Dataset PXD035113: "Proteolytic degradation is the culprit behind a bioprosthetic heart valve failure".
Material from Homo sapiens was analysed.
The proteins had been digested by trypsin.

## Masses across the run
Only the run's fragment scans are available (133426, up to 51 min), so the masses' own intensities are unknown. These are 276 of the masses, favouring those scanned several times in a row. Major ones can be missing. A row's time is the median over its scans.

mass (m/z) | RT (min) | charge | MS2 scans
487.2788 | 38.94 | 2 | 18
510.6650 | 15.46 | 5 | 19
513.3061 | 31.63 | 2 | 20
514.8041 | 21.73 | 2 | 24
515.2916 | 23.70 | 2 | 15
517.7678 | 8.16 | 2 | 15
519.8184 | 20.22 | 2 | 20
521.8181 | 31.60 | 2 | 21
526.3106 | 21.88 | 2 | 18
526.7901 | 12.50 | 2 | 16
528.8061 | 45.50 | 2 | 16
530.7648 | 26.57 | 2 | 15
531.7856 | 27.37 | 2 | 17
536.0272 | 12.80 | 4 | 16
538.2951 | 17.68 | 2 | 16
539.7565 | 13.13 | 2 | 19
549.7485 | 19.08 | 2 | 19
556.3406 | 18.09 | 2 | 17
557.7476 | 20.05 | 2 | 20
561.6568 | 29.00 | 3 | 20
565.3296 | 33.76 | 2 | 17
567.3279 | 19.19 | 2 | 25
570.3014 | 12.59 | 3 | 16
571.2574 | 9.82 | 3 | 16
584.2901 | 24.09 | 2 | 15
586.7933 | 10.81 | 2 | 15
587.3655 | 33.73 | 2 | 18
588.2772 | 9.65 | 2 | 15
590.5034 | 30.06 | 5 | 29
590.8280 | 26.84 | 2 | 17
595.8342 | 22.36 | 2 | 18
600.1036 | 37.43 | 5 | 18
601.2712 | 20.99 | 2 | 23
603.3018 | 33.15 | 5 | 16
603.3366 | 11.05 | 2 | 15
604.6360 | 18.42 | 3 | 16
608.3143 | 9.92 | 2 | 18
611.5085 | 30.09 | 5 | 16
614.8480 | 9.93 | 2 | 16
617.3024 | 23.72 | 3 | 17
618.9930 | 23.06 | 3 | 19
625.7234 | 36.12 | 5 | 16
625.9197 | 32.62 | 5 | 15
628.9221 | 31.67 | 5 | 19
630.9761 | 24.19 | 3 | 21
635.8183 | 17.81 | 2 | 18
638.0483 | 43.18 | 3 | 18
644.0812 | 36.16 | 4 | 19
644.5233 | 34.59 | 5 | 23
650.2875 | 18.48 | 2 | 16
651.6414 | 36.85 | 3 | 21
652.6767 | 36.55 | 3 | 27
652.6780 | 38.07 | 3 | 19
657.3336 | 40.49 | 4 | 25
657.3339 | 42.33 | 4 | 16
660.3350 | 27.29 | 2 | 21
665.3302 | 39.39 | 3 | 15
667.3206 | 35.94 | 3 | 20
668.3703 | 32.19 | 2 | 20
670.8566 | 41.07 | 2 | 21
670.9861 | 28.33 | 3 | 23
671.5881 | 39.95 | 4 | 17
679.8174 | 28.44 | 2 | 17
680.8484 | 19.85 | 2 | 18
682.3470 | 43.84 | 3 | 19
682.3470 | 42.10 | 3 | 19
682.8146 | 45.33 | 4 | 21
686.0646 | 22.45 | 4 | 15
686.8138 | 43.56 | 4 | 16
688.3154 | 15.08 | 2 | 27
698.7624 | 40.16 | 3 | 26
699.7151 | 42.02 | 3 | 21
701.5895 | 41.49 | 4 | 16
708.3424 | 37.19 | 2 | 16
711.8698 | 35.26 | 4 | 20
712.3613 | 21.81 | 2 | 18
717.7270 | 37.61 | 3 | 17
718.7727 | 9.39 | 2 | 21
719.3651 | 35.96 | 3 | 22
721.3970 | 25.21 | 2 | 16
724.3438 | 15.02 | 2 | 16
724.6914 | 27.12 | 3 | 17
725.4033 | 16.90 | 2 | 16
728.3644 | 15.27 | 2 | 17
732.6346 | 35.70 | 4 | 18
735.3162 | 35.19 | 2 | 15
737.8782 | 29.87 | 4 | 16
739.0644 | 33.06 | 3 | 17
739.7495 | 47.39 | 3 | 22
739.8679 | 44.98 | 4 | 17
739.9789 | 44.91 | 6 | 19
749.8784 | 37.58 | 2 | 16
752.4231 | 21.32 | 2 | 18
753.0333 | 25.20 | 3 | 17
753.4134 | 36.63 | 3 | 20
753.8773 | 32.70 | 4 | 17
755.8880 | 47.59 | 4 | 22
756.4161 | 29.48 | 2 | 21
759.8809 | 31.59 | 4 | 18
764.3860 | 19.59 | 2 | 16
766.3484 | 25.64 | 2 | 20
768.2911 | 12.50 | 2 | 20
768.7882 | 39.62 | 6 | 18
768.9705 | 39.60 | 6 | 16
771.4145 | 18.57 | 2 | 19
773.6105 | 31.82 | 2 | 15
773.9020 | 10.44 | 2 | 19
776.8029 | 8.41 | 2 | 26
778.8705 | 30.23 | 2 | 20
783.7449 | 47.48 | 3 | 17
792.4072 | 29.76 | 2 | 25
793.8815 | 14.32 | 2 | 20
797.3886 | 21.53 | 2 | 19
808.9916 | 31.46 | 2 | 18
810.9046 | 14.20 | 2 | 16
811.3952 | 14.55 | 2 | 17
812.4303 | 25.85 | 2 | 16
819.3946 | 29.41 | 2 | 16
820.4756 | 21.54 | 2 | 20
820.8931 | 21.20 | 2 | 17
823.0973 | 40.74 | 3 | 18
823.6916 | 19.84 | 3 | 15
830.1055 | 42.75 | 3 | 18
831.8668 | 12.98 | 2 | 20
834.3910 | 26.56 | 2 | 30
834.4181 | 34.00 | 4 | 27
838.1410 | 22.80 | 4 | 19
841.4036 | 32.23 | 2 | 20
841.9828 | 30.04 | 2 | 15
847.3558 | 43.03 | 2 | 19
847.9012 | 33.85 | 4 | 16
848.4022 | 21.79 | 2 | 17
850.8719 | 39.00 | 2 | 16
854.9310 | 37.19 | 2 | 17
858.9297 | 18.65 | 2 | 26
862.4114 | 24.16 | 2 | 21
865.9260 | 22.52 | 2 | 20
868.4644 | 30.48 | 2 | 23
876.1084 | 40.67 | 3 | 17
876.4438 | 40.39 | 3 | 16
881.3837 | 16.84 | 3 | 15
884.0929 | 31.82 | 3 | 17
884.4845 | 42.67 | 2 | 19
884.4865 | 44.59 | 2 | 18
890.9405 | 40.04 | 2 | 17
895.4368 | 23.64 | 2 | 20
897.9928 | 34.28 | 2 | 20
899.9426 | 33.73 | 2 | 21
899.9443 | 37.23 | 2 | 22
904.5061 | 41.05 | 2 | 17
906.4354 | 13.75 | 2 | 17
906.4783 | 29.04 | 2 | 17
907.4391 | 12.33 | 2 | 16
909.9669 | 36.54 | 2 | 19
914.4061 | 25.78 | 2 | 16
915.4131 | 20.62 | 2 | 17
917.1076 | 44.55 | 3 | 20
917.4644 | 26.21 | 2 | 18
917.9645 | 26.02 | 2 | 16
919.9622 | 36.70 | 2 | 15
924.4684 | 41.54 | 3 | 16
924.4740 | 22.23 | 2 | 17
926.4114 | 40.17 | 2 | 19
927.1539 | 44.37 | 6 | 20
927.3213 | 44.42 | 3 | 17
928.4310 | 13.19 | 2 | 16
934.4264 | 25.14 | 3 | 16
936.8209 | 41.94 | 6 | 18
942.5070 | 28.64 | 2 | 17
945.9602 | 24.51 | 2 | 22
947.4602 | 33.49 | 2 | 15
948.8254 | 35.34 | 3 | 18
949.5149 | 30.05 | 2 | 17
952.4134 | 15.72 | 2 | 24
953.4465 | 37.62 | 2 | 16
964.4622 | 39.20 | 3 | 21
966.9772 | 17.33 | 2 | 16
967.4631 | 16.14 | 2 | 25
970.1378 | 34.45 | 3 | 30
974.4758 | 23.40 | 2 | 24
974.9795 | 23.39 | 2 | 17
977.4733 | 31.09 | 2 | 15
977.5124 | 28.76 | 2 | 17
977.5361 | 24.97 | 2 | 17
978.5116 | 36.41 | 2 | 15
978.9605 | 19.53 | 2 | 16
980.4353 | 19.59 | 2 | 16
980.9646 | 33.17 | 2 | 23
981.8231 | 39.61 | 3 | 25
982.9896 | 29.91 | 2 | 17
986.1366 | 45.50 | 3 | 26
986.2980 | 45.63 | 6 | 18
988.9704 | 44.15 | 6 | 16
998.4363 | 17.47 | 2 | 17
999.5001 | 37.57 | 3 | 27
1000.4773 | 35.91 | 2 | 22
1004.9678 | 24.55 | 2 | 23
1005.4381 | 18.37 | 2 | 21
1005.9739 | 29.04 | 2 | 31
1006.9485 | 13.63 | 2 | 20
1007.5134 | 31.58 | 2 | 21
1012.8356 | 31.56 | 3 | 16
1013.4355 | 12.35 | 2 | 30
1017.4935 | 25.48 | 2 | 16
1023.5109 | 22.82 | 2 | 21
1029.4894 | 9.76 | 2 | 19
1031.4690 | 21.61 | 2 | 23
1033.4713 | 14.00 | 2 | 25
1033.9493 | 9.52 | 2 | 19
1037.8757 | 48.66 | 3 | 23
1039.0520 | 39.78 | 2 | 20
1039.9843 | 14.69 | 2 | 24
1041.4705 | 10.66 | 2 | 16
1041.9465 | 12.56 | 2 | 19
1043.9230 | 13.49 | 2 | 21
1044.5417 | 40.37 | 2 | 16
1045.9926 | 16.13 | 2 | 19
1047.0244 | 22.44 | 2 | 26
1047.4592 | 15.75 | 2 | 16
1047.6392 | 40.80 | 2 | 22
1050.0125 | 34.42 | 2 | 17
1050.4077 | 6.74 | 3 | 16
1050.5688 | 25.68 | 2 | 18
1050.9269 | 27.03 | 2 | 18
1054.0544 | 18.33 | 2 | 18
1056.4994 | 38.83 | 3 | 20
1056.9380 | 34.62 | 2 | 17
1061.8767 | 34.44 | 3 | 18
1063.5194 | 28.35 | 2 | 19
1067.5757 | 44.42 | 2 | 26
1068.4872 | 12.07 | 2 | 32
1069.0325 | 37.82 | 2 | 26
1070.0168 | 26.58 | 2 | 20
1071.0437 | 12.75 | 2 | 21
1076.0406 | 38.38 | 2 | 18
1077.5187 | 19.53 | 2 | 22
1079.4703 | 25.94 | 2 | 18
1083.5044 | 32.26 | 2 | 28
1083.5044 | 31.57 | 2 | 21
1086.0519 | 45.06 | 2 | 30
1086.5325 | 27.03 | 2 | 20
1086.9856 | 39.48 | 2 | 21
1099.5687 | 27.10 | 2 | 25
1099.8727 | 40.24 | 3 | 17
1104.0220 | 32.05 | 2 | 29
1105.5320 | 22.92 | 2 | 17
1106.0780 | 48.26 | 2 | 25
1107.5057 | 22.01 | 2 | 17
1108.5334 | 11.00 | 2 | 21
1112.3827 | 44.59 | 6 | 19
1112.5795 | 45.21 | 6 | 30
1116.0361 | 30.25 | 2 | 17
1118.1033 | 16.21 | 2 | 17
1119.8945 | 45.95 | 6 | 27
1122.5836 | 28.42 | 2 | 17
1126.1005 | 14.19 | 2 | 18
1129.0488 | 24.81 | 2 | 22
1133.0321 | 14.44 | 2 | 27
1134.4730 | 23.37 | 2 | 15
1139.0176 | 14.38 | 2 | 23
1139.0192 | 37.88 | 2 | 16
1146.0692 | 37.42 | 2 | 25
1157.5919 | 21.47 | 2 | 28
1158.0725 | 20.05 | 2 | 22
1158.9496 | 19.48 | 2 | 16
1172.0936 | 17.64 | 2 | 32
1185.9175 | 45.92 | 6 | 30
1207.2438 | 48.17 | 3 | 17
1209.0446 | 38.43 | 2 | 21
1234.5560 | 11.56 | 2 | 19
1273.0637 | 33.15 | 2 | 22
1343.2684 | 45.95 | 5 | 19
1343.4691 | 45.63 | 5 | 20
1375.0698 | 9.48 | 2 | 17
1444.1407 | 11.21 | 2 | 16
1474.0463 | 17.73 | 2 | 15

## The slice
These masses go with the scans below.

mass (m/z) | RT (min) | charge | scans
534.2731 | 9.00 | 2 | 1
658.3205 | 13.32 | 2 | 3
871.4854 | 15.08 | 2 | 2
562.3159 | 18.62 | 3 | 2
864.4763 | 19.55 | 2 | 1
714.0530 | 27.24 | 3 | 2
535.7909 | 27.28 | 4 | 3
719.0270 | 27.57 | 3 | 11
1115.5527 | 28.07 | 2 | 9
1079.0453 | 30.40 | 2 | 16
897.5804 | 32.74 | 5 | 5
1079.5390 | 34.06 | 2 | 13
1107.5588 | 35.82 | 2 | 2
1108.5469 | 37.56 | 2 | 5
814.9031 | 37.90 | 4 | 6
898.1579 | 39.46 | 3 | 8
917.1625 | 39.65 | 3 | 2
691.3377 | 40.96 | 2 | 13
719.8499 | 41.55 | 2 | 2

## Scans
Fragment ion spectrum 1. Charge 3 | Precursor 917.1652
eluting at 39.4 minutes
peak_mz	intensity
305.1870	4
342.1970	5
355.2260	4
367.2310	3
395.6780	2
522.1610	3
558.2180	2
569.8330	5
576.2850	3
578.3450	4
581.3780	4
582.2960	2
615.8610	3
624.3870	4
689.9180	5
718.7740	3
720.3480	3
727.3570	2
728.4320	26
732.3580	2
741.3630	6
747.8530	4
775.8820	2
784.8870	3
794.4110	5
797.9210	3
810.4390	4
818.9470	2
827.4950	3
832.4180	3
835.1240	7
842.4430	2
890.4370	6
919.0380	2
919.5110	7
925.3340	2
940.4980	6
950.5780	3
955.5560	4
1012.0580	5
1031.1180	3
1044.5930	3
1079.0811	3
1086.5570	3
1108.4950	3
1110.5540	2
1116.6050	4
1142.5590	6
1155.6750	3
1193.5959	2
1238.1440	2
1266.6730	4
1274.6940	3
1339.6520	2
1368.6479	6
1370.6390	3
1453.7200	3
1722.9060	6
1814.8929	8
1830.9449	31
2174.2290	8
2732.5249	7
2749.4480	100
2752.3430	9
Annotation:
ion	m/z
y6	728.4320
y7 +V	827.4950
y8 +Q	955.5560
y10 +SL	1155.6750
y10^2+	578.3450
b12	1368.6479
b13^2+ +L	741.3630
b14^2+ +L	797.9210
b20^2+	1116.6050
b22^2+ +K[Carbamidomethyl]D	1266.6730
y10-NH3^2+	569.8330
y19-NH3^2+	1079.0811
b7-H2O	732.3580
b15-H2O^2+	832.4180
First choice: VDFTLSSERDFALLSLQVPLK[Carbamidomethyl]DAK [25%]; VDFTLSSERDFALLSLQVPLKD[Carbamidomethyl]AK [15%]

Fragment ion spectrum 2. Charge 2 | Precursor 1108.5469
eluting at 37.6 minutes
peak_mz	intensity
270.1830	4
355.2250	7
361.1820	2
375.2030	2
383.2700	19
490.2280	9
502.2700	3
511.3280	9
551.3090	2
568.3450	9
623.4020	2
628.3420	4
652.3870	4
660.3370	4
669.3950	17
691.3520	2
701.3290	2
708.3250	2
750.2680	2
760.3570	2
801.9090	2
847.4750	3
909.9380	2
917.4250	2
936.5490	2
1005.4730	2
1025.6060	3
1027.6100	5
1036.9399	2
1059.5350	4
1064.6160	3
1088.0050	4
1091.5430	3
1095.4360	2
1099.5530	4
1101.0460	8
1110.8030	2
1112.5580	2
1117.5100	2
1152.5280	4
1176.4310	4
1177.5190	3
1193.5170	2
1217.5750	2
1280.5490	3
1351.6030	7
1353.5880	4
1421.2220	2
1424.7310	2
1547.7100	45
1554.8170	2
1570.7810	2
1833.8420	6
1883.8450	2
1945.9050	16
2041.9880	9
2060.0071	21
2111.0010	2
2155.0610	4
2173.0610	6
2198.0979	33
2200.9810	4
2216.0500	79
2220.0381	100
Annotation:
ion	m/z
y3 +AER	375.2030
y4 +D	490.2280
y6 +AV	660.3370
y11	1280.5490
y14 +PVA	1547.7100
y17 +QGT	1833.8420
y17^2+	917.4250
y19 +LL	2060.0071
b2 +[Carbamyl]-IL	270.1830
b3 +L	383.2700
b4 +Q	511.3280
b5 +G	568.3450
b6 +T	669.3950
b9 +PVA	936.5490
b10 +Q	1064.6160
b19	2041.9880
b13-NH3	1424.7310
parent-H2O^2+	1099.5530
First choice: [Carbamyl]-ILLQGTPVAQM[Oxidation]TEDAVDAER [90%]

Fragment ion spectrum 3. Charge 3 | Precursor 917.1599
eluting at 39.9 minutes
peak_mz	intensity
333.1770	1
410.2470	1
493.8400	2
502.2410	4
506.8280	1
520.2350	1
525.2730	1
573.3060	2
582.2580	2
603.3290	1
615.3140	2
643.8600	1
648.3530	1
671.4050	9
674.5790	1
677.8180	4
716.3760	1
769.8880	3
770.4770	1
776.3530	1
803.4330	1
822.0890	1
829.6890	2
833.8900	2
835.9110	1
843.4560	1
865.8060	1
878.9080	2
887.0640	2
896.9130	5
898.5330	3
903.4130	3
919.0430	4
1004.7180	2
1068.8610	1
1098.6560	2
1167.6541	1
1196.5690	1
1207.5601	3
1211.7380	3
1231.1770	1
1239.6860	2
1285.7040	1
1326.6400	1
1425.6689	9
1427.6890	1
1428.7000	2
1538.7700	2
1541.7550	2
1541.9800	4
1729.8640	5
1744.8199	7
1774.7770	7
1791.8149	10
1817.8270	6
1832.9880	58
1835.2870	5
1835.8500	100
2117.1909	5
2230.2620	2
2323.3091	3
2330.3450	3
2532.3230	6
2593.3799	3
Annotation:
ion	m/z
y3 +DAK	333.1770
y6 +PLK	671.4050
y7 +V	770.4770
y8 +Q	898.5330
y10 +SL	1098.6560
y11 +L	1211.7380
y19	2117.1909
y20 +L	2230.2620
y22^2+ +FT	1239.6860
y23 +D	2593.3799
b4	520.2350
b10	1207.5601
b11^2+ +F	677.8180
b12 +A	1425.6689
b13 +L	1538.7700
b13^2+	769.8880
b22	2532.3230
y22-NH3^2+	1231.1770
b5-H2O	615.3140
First choice: [Carbamidomethyl]-VDFTLSSERDFALLSLQVPLKDAK [70%]; VD[Carbamidomethyl]FTLSSERDFALLSLQVPLKDAK [15%]

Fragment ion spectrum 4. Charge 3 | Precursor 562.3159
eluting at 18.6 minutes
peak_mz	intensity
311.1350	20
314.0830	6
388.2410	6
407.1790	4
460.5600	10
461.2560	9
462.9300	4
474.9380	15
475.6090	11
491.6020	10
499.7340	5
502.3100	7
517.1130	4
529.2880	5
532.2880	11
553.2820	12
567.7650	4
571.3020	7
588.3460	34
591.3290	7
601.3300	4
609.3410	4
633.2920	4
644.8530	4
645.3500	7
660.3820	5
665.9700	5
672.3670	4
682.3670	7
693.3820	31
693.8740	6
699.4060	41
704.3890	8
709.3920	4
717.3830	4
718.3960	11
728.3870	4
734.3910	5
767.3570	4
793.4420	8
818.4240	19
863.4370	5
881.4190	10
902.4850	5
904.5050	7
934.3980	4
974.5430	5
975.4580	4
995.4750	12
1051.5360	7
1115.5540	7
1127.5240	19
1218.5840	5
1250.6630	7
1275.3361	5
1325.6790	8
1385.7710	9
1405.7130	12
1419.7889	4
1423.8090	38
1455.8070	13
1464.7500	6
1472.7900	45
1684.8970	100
Annotation:
ion	m/z
y4	461.2560
y5 +A	532.2880
y6 +K	660.3820
y9 +TNV	974.5430
y11^2+ +DK	609.3410
y12^2+ +A	644.8530
y13 +P	1385.7710
y13^2+	693.3820
y14 +S	1472.7900
y14^3+	491.6020
y15^2+ +L	793.4420
y14-NH3^2+	728.3870
First choice: VLSPADKTNVKAAWGK [99%]

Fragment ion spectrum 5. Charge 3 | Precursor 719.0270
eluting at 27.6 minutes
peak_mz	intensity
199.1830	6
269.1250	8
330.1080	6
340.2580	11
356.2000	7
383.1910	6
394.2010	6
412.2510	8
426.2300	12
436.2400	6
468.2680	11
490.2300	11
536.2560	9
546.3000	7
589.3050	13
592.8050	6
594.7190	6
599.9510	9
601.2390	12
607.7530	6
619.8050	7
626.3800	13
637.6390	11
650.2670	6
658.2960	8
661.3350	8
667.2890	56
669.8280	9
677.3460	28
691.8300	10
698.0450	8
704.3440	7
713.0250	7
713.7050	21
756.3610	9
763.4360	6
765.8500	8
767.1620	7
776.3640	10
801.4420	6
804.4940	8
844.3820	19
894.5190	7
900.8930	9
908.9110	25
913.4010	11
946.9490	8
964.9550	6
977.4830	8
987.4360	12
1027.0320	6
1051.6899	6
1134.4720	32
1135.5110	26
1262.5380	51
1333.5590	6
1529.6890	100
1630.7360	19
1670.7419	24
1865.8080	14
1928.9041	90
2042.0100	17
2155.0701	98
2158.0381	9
Annotation:
ion	m/z
y4	490.2300
y9	987.4360
y10 +M[Oxidation]	1134.4720
y11 +Q	1262.5380
y12 +A	1333.5590
y12^2+	667.2890
y14 +PV	1529.6890
y15 +T	1630.7360
y16^2+ +G	844.3820
y18 +LQ	1928.9041
y18^2+	964.9550
y19 +L	2042.0100
b3 +ILL	340.2580
b6 +QGT	626.3800
y16-NH3	1670.7419
b8-H2O	804.4940
a2	199.1830
parent-H2O^3+	713.0250
parent	2155.0701
First choice: ILLQGTPVAQM[Oxidation]T[Dehydrated]EDAVDAER [35%]; ILLQGTPVAQM[Oxidation]TED[Dehydrated]AVDAER [25%]; ILLQGTPVAQM[Oxidation]TE[Dehydrated]DAVDAER [20%]

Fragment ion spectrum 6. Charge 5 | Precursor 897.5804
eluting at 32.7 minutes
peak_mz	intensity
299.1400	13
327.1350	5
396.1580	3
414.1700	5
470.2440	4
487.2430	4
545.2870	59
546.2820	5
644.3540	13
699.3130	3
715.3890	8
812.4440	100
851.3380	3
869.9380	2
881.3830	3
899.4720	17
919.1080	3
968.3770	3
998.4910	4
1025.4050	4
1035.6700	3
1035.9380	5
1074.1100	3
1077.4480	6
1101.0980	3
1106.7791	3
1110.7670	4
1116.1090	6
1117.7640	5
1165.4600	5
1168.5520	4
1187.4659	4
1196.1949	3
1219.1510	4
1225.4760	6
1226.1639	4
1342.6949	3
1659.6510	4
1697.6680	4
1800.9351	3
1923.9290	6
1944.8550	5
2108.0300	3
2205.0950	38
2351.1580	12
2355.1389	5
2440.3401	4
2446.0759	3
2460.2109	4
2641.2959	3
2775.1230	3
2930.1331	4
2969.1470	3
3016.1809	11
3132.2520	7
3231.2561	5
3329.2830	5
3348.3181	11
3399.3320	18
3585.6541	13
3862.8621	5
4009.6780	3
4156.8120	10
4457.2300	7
Annotation:
ion	m/z
y4	545.2870
y5 +V	644.3540
y6 +A	715.3890
y7 +P	812.4440
y8 +S	899.4720
y22^3+	881.3830
b2 +YY	327.1350
b3 +S	414.1700
b27	3399.3320
b3-H2O	396.1580
a2	299.1400
internal VPC[Carbamidomethyl]L	470.2440
First choice: YYSYYC[Carbamidomethyl]DEHFETPSGSYWDHIHC[Carbamidomethyl]TQDGWSPAVPC[Carbamidomethyl]LR [90%]

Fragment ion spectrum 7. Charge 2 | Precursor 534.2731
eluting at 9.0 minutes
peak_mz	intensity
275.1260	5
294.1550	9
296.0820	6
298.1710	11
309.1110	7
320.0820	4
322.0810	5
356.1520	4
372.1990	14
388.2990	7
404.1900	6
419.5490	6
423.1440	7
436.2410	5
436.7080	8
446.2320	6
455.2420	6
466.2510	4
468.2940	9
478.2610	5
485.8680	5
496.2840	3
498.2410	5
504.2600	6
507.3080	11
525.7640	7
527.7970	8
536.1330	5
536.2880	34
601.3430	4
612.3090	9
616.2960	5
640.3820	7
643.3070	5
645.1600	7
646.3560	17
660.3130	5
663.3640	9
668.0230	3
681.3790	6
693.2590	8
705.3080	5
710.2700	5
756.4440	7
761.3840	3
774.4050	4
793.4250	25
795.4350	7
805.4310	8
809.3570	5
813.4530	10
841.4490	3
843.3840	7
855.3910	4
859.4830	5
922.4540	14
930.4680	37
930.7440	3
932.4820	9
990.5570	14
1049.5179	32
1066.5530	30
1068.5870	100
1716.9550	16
Annotation:
ion	m/z
y4	446.2320
y6 +IS	646.3560
y7 +F	793.4250
y8 +H	930.4680
b2 +HH	275.1260
b3-H2O	404.1900
parent-NH3^2+	525.7640
First choice: HHFISDGVR [95%]

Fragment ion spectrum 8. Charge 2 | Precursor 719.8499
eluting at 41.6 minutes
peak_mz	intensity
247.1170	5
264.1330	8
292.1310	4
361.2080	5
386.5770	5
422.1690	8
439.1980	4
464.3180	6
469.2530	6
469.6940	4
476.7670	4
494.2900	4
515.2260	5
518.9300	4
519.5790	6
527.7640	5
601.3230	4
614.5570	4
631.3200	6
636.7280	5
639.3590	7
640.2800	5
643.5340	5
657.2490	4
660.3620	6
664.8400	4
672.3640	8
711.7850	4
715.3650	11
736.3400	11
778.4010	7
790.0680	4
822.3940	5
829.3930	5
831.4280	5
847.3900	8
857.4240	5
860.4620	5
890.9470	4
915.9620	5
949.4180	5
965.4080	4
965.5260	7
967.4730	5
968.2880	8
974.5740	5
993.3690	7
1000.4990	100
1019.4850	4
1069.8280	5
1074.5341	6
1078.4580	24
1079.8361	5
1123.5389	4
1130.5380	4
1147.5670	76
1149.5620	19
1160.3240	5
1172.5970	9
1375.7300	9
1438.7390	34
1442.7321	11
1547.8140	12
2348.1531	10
Annotation:
ion	m/z
y4	660.3620
y7 +PEN	1000.4990
y8 +F	1147.5670
b2 +[Carbamidomethyl]-SF	292.1310
b3 +F	439.1980
b7	965.4080
y8-NH3	1130.5380
a2	264.1330
First choice: [Carbamidomethyl]-SFFPENWLWR [30%]

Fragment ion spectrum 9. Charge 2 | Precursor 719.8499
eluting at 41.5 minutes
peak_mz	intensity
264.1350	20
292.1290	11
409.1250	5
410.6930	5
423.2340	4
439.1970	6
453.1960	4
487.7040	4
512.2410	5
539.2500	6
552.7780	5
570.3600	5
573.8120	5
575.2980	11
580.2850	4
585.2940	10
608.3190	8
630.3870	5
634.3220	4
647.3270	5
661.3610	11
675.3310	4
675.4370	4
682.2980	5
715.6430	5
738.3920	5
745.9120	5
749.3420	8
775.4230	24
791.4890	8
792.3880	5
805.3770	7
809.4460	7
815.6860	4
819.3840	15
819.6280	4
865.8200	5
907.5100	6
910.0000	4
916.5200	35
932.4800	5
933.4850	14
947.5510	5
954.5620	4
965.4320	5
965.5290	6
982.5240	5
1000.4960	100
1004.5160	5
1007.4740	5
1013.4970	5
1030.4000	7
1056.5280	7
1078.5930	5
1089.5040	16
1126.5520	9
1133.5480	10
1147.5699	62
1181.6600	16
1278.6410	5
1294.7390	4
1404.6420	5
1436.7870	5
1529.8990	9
Annotation: no assignments
First choice: unassigned

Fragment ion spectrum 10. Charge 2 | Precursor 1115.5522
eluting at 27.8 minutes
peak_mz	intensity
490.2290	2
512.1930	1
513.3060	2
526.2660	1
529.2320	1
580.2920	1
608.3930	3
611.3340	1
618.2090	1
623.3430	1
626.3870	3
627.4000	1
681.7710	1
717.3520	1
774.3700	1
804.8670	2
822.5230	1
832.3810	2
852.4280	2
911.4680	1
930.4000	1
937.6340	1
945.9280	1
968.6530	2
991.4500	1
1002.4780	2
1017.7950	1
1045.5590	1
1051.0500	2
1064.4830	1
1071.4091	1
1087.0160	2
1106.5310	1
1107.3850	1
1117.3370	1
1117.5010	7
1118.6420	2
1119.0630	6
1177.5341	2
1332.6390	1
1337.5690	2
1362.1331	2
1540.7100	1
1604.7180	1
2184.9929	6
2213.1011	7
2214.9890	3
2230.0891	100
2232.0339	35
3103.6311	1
Annotation:
ion	m/z
y6	717.3520
y7 +D	832.3810
y11	1337.5690
y14 +PVA	1604.7180
y17^2+ +QGT	945.9280
y18^2+ +L	1002.4780
b6	626.3870
y4-H2O	529.2320
First choice: ILLQGTPVAQM[Oxidation]TEDAVDAE[Carbamidomethyl]R [15%]; ILLQGTPVAQM[Oxidation]TEDAVD[Carbamidomethyl]AER [15%]

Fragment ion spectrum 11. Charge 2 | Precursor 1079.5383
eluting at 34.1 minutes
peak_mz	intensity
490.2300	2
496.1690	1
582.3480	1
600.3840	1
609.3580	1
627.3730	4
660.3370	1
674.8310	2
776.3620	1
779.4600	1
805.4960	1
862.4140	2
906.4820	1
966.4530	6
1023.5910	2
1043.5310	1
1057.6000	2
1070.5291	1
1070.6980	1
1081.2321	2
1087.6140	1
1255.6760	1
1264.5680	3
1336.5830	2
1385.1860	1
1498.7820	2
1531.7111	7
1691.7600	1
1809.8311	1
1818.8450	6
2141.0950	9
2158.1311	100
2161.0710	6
Annotation:
ion	m/z
y4	490.2300
y6 +AV	660.3370
y11	1264.5680
y14 +PVA	1531.7111
y17 +Q[Deamidated]GT	1818.8450
y18^2+ +L	966.4530
b6	627.3730
b14	1498.7820
b6-H2O	609.3580
b8-H2O	805.4960
parent-H2O^2+	1070.5291
First choice: ILLQ[Deamidated]GTPVAQMTEDAVDAER [85%]

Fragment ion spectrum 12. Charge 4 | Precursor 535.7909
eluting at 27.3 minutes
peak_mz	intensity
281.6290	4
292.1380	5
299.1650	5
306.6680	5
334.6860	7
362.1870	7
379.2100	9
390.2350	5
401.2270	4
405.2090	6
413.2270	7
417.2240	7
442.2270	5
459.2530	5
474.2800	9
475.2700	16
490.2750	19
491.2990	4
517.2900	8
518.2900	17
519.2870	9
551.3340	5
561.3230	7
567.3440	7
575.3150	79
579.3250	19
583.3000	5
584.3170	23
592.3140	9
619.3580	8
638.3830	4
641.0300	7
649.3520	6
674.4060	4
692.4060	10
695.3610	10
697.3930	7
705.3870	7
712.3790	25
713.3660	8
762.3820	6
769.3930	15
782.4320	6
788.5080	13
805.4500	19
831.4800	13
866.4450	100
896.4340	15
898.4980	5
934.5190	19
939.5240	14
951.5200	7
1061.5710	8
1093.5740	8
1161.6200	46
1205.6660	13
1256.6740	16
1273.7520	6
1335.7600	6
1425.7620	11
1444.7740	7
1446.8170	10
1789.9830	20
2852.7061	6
Annotation:
ion	m/z
y3 +ETR	405.2090
y4 +L	518.2900
y5 +G	575.3150
y6 +H	712.3790
y7 +G	769.3930
y8 +P	866.4450
y9^2+ +L	490.2750
y10 +N	1093.5740
y13 +HTL	1444.7740
b5	583.3000
b7^2+ +LH	417.2240
b10 +TLN	1161.6200
b16^3+	579.3250
y16-H2O	1789.9830
b11-H2O	1256.6740
internal PGH	292.1380
internal QHL	379.2100
First choice: GFQHLLHTLNLPGHGLETR [99%]

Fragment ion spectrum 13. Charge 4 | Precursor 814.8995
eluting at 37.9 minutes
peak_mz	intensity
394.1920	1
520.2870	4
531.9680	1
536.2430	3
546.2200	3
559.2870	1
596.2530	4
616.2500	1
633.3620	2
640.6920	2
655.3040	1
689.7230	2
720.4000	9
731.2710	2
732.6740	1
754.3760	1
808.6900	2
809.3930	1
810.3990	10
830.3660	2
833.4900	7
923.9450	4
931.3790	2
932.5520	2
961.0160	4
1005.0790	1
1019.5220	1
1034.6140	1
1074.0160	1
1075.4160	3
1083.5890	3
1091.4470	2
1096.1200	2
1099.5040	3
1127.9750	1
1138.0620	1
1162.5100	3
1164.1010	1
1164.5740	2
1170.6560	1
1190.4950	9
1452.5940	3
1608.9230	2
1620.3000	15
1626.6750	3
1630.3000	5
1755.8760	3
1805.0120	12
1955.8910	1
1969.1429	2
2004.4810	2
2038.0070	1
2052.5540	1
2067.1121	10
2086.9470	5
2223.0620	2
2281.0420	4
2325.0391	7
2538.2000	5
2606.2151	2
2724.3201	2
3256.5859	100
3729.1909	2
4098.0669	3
Annotation:
ion	m/z
y4	520.2870
y5 +L	633.3620
y6 +S	720.4000
y7 +I	833.4900
y8 +V	932.5520
y10 +HT	1170.6560
y16	1805.0120
y17^3+ +D	640.6920
y18 +F	2067.1121
y19^2+ +V	1083.5890
b5	616.2500
b6 +D	731.2710
b8 +VT	931.3790
b9^2+ +C[Carbamidomethyl]	546.2200
b10 +V	1190.4950
b12 +FD	1452.5940
b18	2086.9470
b20 +HT	2325.0391
b23-H2O	2606.2151
parent-H2O^4+	810.3990
parent	3256.5859
First choice: SC[Carbamidomethyl]RPN[Deamidated]DVTC[Carbamidomethyl]VFDPVHTISHTVISLPTFR [40%]

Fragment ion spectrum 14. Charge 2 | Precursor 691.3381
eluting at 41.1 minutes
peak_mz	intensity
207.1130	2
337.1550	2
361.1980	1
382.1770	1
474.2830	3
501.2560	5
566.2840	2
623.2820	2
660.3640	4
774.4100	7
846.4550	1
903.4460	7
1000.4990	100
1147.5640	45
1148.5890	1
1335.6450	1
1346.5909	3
Annotation:
ion	m/z
y2 +WR	361.1980
y3 +L	474.2830
y4 +W	660.3640
y5 +N	774.4100
y6 +E	903.4460
y7 +P	1000.4990
y8 +F	1147.5640
b3 +SFF	382.1770
a2	207.1130
First choice: SFFPENWLWR [99%]

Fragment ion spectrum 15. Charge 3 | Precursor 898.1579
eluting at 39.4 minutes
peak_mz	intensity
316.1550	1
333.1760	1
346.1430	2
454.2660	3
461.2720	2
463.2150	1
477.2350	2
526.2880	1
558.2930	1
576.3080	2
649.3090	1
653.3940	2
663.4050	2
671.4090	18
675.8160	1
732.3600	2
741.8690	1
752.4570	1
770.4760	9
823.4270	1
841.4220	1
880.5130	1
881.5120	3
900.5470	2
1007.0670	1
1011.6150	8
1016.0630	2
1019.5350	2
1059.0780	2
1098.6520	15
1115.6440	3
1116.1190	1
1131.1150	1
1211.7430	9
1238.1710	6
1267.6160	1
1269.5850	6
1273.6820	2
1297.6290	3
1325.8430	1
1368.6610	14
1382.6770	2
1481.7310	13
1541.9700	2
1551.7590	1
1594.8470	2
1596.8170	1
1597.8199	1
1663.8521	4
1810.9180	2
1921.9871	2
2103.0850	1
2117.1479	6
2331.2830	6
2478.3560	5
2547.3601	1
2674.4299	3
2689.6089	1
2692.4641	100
Annotation:
ion	m/z
y3 +DAK	333.1760
y4 +K	461.2720
y6 +PL	671.4090
y7 +V	770.4760
y9 +LQ	1011.6150
y10 +S	1098.6520
y11 +L	1211.7430
y19	2117.1479
y19^2+	1059.0780
y20^2+ +L	1115.6440
y21 +T	2331.2830
y22 +F	2478.3560
b4	463.2150
b5 +L	576.3080
b11	1297.6290
b11^2+	649.3090
b12 +A	1368.6610
b13 +L	1481.7310
b15^2+ +LS	841.4220
b22^2+	1238.1710
b23^2+ +A	1273.6820
y3-NH3	316.1550
y6-H2O	653.3940
y7-H2O	752.4570
y8-H2O	880.5130
y8-NH3	881.5120
y18-NH3^2+	1007.0670
b5-H2O	558.2930
b7-H2O	732.3600
b12-H2O^2+	675.8160
b15-H2O	1663.8521
parent	2692.4641
internal PLKD	454.2660
internal DFTL	477.2350
First choice: VDFTLSSERDFALLSLQVPLKDAK [99%]

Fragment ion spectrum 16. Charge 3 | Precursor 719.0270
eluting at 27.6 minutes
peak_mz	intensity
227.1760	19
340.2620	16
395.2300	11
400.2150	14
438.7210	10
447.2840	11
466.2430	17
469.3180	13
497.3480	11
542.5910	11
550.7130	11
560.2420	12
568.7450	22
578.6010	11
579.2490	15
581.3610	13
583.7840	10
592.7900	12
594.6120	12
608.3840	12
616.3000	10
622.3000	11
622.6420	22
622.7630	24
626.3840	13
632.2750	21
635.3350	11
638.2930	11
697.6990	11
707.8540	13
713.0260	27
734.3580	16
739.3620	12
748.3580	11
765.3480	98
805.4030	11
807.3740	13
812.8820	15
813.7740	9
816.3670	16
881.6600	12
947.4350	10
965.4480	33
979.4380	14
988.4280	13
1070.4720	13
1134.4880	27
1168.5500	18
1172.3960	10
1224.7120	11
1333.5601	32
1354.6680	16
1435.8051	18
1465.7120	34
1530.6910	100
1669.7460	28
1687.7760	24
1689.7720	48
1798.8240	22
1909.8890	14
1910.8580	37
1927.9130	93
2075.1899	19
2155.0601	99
Annotation: no assignments
First choice: no confident match

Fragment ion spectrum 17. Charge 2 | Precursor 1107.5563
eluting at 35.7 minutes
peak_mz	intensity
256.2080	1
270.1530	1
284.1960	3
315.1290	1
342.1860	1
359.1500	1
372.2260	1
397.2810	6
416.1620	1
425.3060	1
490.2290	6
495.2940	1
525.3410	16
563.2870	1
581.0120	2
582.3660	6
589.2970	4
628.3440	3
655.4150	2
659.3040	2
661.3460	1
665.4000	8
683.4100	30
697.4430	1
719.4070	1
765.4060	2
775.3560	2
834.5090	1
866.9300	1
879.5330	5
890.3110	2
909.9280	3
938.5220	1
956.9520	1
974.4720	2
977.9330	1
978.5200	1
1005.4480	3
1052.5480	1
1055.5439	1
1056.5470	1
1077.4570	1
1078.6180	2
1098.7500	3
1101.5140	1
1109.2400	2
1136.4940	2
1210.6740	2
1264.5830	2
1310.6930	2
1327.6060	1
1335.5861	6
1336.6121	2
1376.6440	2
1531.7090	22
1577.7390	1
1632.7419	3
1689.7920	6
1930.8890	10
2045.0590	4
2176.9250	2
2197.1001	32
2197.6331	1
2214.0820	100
Against scan 11, this peptide measures about 56.04 Da heavier. The peaks in common include scan 11's y4 and y14. Moved by the same mass: scan 11's b6 to 683.4100.
Annotation:
ion	m/z
y4	490.2290
y5 +V	589.2970
y7 +DA	775.3560
y9 +TE	1005.4480
y10 +M	1136.4940
y12 +AQ	1335.5861
y14 +PV	1531.7090
y15 +T	1632.7419
y16 +G	1689.7920
y18 +LQ	1930.8890
b2 +[Carbamidomethyl]-IL	284.1960
b3 +L	397.2810
b4 +Q	525.3410
b5 +G	582.3660
b6 +T	683.4100
b8 +PV	879.5330
b10 +AQ	1078.6180
b12 +MT	1310.6930
y18-H2O^2+	956.9520
b6-H2O	665.4000
a6	655.4150
First choice: [Carbamidomethyl]-ILLQGTPVAQMTEDAVDAER [75%]

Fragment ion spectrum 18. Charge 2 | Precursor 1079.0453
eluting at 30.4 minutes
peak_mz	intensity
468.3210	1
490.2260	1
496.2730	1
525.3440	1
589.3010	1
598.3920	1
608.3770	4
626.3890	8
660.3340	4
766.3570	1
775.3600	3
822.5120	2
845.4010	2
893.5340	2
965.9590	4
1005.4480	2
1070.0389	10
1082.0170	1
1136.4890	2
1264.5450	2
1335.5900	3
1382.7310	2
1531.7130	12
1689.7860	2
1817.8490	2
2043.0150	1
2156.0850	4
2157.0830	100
Relative to scan 11, this peptide measures about 0.99 Da lighter. The peaks in common include scan 11's y4, y6, y11 and y14. Shifted by that mass, divided by the ion's charge: scan 11's b6 to 626.3890, y17 to 1817.8490, y18^2+ to 965.9590.
Annotation:
ion	m/z
y4	490.2260
y5 +V	589.3010
y6 +A	660.3340
y7 +D	775.3600
y9 +TE	1005.4480
y10 +M	1136.4890
y11 +Q	1264.5450
y12 +A	1335.5900
y14 +PV	1531.7130
y14^2+	766.3570
y16 +GT	1689.7860
y16^2+	845.4010
y17 +Q	1817.8490
y18^2+ +L	965.9590
b4	468.3210
b5 +G	525.3440
b6 +T	626.3890
b8 +PV	822.5120
b9 +A	893.5340
b13	1382.7310
b6-H2O	608.3770
a6	598.3920
parent-H2O^2+	1070.0389
parent	2157.0830
First choice: ILLQGTPVAQMTEDAVDAER [95%]; ILLQGTPVAQMTEDAIDGER [5%]

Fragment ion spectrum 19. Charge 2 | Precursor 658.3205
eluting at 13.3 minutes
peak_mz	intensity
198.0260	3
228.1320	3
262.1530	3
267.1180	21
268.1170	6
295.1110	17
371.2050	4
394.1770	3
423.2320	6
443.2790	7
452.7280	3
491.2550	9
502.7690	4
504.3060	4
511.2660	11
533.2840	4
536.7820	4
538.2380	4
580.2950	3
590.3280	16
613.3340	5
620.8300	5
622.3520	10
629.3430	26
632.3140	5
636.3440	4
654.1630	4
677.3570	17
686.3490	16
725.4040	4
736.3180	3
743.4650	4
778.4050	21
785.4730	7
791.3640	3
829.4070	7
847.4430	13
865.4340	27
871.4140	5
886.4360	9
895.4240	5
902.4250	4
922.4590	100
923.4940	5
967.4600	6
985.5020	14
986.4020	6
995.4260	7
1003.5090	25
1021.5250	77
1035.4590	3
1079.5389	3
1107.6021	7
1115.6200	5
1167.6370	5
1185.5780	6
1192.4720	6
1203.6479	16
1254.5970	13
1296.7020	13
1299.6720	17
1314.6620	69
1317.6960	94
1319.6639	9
Annotation:
ion	m/z
y2 +SR	262.1530
y4 +QT	491.2550
y5 +V	590.3280
y6 +S	677.3570
y7 +T	778.4050
y8 +S	865.4340
y9 +G	922.4590
y10 +V	1021.5250
y10^2+	511.2660
b2 +MY	295.1110
b3 +V	394.1770
b5 +GS	538.2380
y9-H2O^2+	452.7280
y10-H2O	1003.5090
a2	267.1180
internal VQ	228.1320
First choice: MYVGSTSVQTSR [99%]

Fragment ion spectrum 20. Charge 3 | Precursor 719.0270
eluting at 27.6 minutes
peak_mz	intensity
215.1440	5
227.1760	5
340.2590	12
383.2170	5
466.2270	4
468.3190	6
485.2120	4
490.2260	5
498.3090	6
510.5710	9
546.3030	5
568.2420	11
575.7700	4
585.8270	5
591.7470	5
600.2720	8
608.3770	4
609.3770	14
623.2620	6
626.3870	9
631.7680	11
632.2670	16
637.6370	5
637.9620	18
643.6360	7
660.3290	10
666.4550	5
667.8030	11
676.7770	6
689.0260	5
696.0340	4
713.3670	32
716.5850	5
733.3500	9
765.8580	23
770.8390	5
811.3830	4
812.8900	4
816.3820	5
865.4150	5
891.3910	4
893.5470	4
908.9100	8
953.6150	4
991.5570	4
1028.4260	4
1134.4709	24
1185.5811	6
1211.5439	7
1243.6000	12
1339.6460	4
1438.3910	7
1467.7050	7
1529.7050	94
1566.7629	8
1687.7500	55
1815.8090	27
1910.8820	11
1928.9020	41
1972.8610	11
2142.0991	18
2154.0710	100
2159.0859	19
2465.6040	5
Annotation:
ion	m/z
y4	490.2260
y6 +AV	660.3290
y10	1134.4709
y11^2+ +Q	631.7680
y14 +PVA	1529.7050
y16 +GT	1687.7500
y17 +Q	1815.8090
y18 +L	1928.9020
y18^3+	643.6360
b2 +IL	227.1760
b3 +L	340.2590
b4 +Q	468.3190
b6 +GT	626.3870
b9 +PVA	893.5470
b15	1566.7629
y9-H2O^2+	485.2120
y11-NH3^2+	623.2620
y18-H2O	1910.8820
b6-H2O	608.3770
y11^2+ iso1	632.2670
First choice: ILLQGTPVAQM[Oxidation]T[Dehydrated]EDAVDAER [20%]; ILLQGTPVAQM[Oxidation]TED[Dehydrated]AVDAER [10%]; ILLQGTPVAQM[Oxidation]TE[Dehydrated]DAVDAER [10%]

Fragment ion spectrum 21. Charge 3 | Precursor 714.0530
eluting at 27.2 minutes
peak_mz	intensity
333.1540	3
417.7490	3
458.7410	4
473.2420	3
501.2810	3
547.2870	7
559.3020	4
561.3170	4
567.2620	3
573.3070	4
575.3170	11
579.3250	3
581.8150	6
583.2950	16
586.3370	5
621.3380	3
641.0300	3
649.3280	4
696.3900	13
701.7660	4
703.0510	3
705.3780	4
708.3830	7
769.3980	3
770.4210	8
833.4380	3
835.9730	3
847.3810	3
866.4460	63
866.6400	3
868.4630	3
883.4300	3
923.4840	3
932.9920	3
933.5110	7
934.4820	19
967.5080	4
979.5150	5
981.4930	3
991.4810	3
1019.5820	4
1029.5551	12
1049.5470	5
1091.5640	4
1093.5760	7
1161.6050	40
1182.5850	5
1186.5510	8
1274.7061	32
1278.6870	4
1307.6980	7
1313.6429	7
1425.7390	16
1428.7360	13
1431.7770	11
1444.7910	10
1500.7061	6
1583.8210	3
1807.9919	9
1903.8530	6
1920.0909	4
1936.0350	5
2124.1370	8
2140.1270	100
Same neutral mass as scan 12, in a different charge state and at about the same time. The peaks in common include scan 12's b5, b10, y5, y7, y8, y10 and y13.
Annotation:
ion	m/z
y5	575.3170
y7 +GH	769.3980
y8 +P	866.4460
y9 +L	979.5150
y10 +N	1093.5760
y10^2+	547.2870
y12 +TL	1307.6980
y13 +H	1444.7910
y15^2+ +LL	835.9730
y16 +H	1807.9919
y17 +Q	1936.0350
b3 +GFQ	333.1540
b5 +HL	583.2950
b6 +L	696.3900
b7 +H	833.4380
b8 +T	934.4820
b10 +LN	1161.6050
b11 +L	1274.7061
b16^2+	868.4630
b17^2+ +E	932.9920
y14-H2O^2+	770.4210
b8-H2O^2+	458.7410
b9-H2O	1029.5551
parent-NH3^3+	708.3830
parent	2140.1270
First choice: GFQHLLHTLNLPGHGLETR [99%]

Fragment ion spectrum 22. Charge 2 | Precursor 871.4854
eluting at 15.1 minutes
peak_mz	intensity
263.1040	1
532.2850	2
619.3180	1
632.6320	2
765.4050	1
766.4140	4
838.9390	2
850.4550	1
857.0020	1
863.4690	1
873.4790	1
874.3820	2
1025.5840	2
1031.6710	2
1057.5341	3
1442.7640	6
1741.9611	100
Annotation:
ion	m/z
y5	532.2850
y8 +NVK	873.4790
y13	1442.7640
y14^2+ +S	765.4050
parent	1741.9611
First choice: VLSPADK[Carbamidomethyl]TNVKAAWGK [20%]; VLSPAD[Carbamidomethyl]KTNVKAAWGK [10%]

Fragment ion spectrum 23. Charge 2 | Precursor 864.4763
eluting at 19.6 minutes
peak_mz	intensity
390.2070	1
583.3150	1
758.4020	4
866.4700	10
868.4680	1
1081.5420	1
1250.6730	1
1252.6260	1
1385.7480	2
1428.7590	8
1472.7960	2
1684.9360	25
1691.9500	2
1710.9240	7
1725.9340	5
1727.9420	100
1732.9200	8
Annotation:
ion	m/z
y3 +WGK	390.2070
y13	1428.7590
y14^2+ +S	758.4020
b6	583.3150
b12-NH3	1250.6730
parent	1727.9420
First choice: VLSPADK[Carbamyl]TNVKAAWGK [15%]; VLSPADKTNVK[Carbamyl]AAWGK [15%]

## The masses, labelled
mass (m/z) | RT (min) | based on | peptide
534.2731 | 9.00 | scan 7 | HHFISDGVR
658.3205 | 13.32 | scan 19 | MYVGSTSVQTSR
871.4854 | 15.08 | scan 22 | VLSPADK[Carbamidomethyl]TNVKAAWGK (only a guess)
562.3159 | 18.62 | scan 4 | VLSPADKTNVKAAWGK
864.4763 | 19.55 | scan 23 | VLSPADK[Carbamyl]TNVKAAWGK (only a guess)
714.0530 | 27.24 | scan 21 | GFQHLLHTLNLPGHGLETR
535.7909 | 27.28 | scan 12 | GFQHLLHTLNLPGHGLETR
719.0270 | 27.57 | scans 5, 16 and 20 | ILLQGTPVAQM[Oxidation]T[Dehydrated]EDAVDAER (only a guess)
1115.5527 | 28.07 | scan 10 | ILLQGTPVAQM[Oxidation]TEDAVDAE[Carbamidomethyl]R (only a guess)
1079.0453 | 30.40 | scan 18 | ILLQGTPVAQMTEDAVDAER
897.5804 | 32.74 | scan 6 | YYSYYC[Carbamidomethyl]DEHFETPSGSYWDHIHC[Carbamidomethyl]TQDGWSPAVPC[Carbamidomethyl]LR
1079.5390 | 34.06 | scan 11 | ILLQ[Deamidated]GTPVAQMTEDAVDAER
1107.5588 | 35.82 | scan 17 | [Carbamidomethyl]-ILLQGTPVAQMTEDAVDAER (uncertain)
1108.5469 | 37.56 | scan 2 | [Carbamyl]-ILLQGTPVAQM[Oxidation]TEDAVDAER
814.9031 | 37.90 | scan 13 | SC[Carbamidomethyl]RPN[Deamidated]DVTC[Carbamidomethyl]VFDPVHTISHTVISLPTFR (only a guess)
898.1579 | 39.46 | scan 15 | VDFTLSSERDFALLSLQVPLKDAK
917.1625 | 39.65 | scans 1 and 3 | [Carbamidomethyl]-VDFTLSSERDFALLSLQVPLKDAK (site uncertain)
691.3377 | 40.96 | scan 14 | SFFPENWLWR
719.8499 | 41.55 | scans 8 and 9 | [Carbamidomethyl]-SFFPENWLWR (only a guess)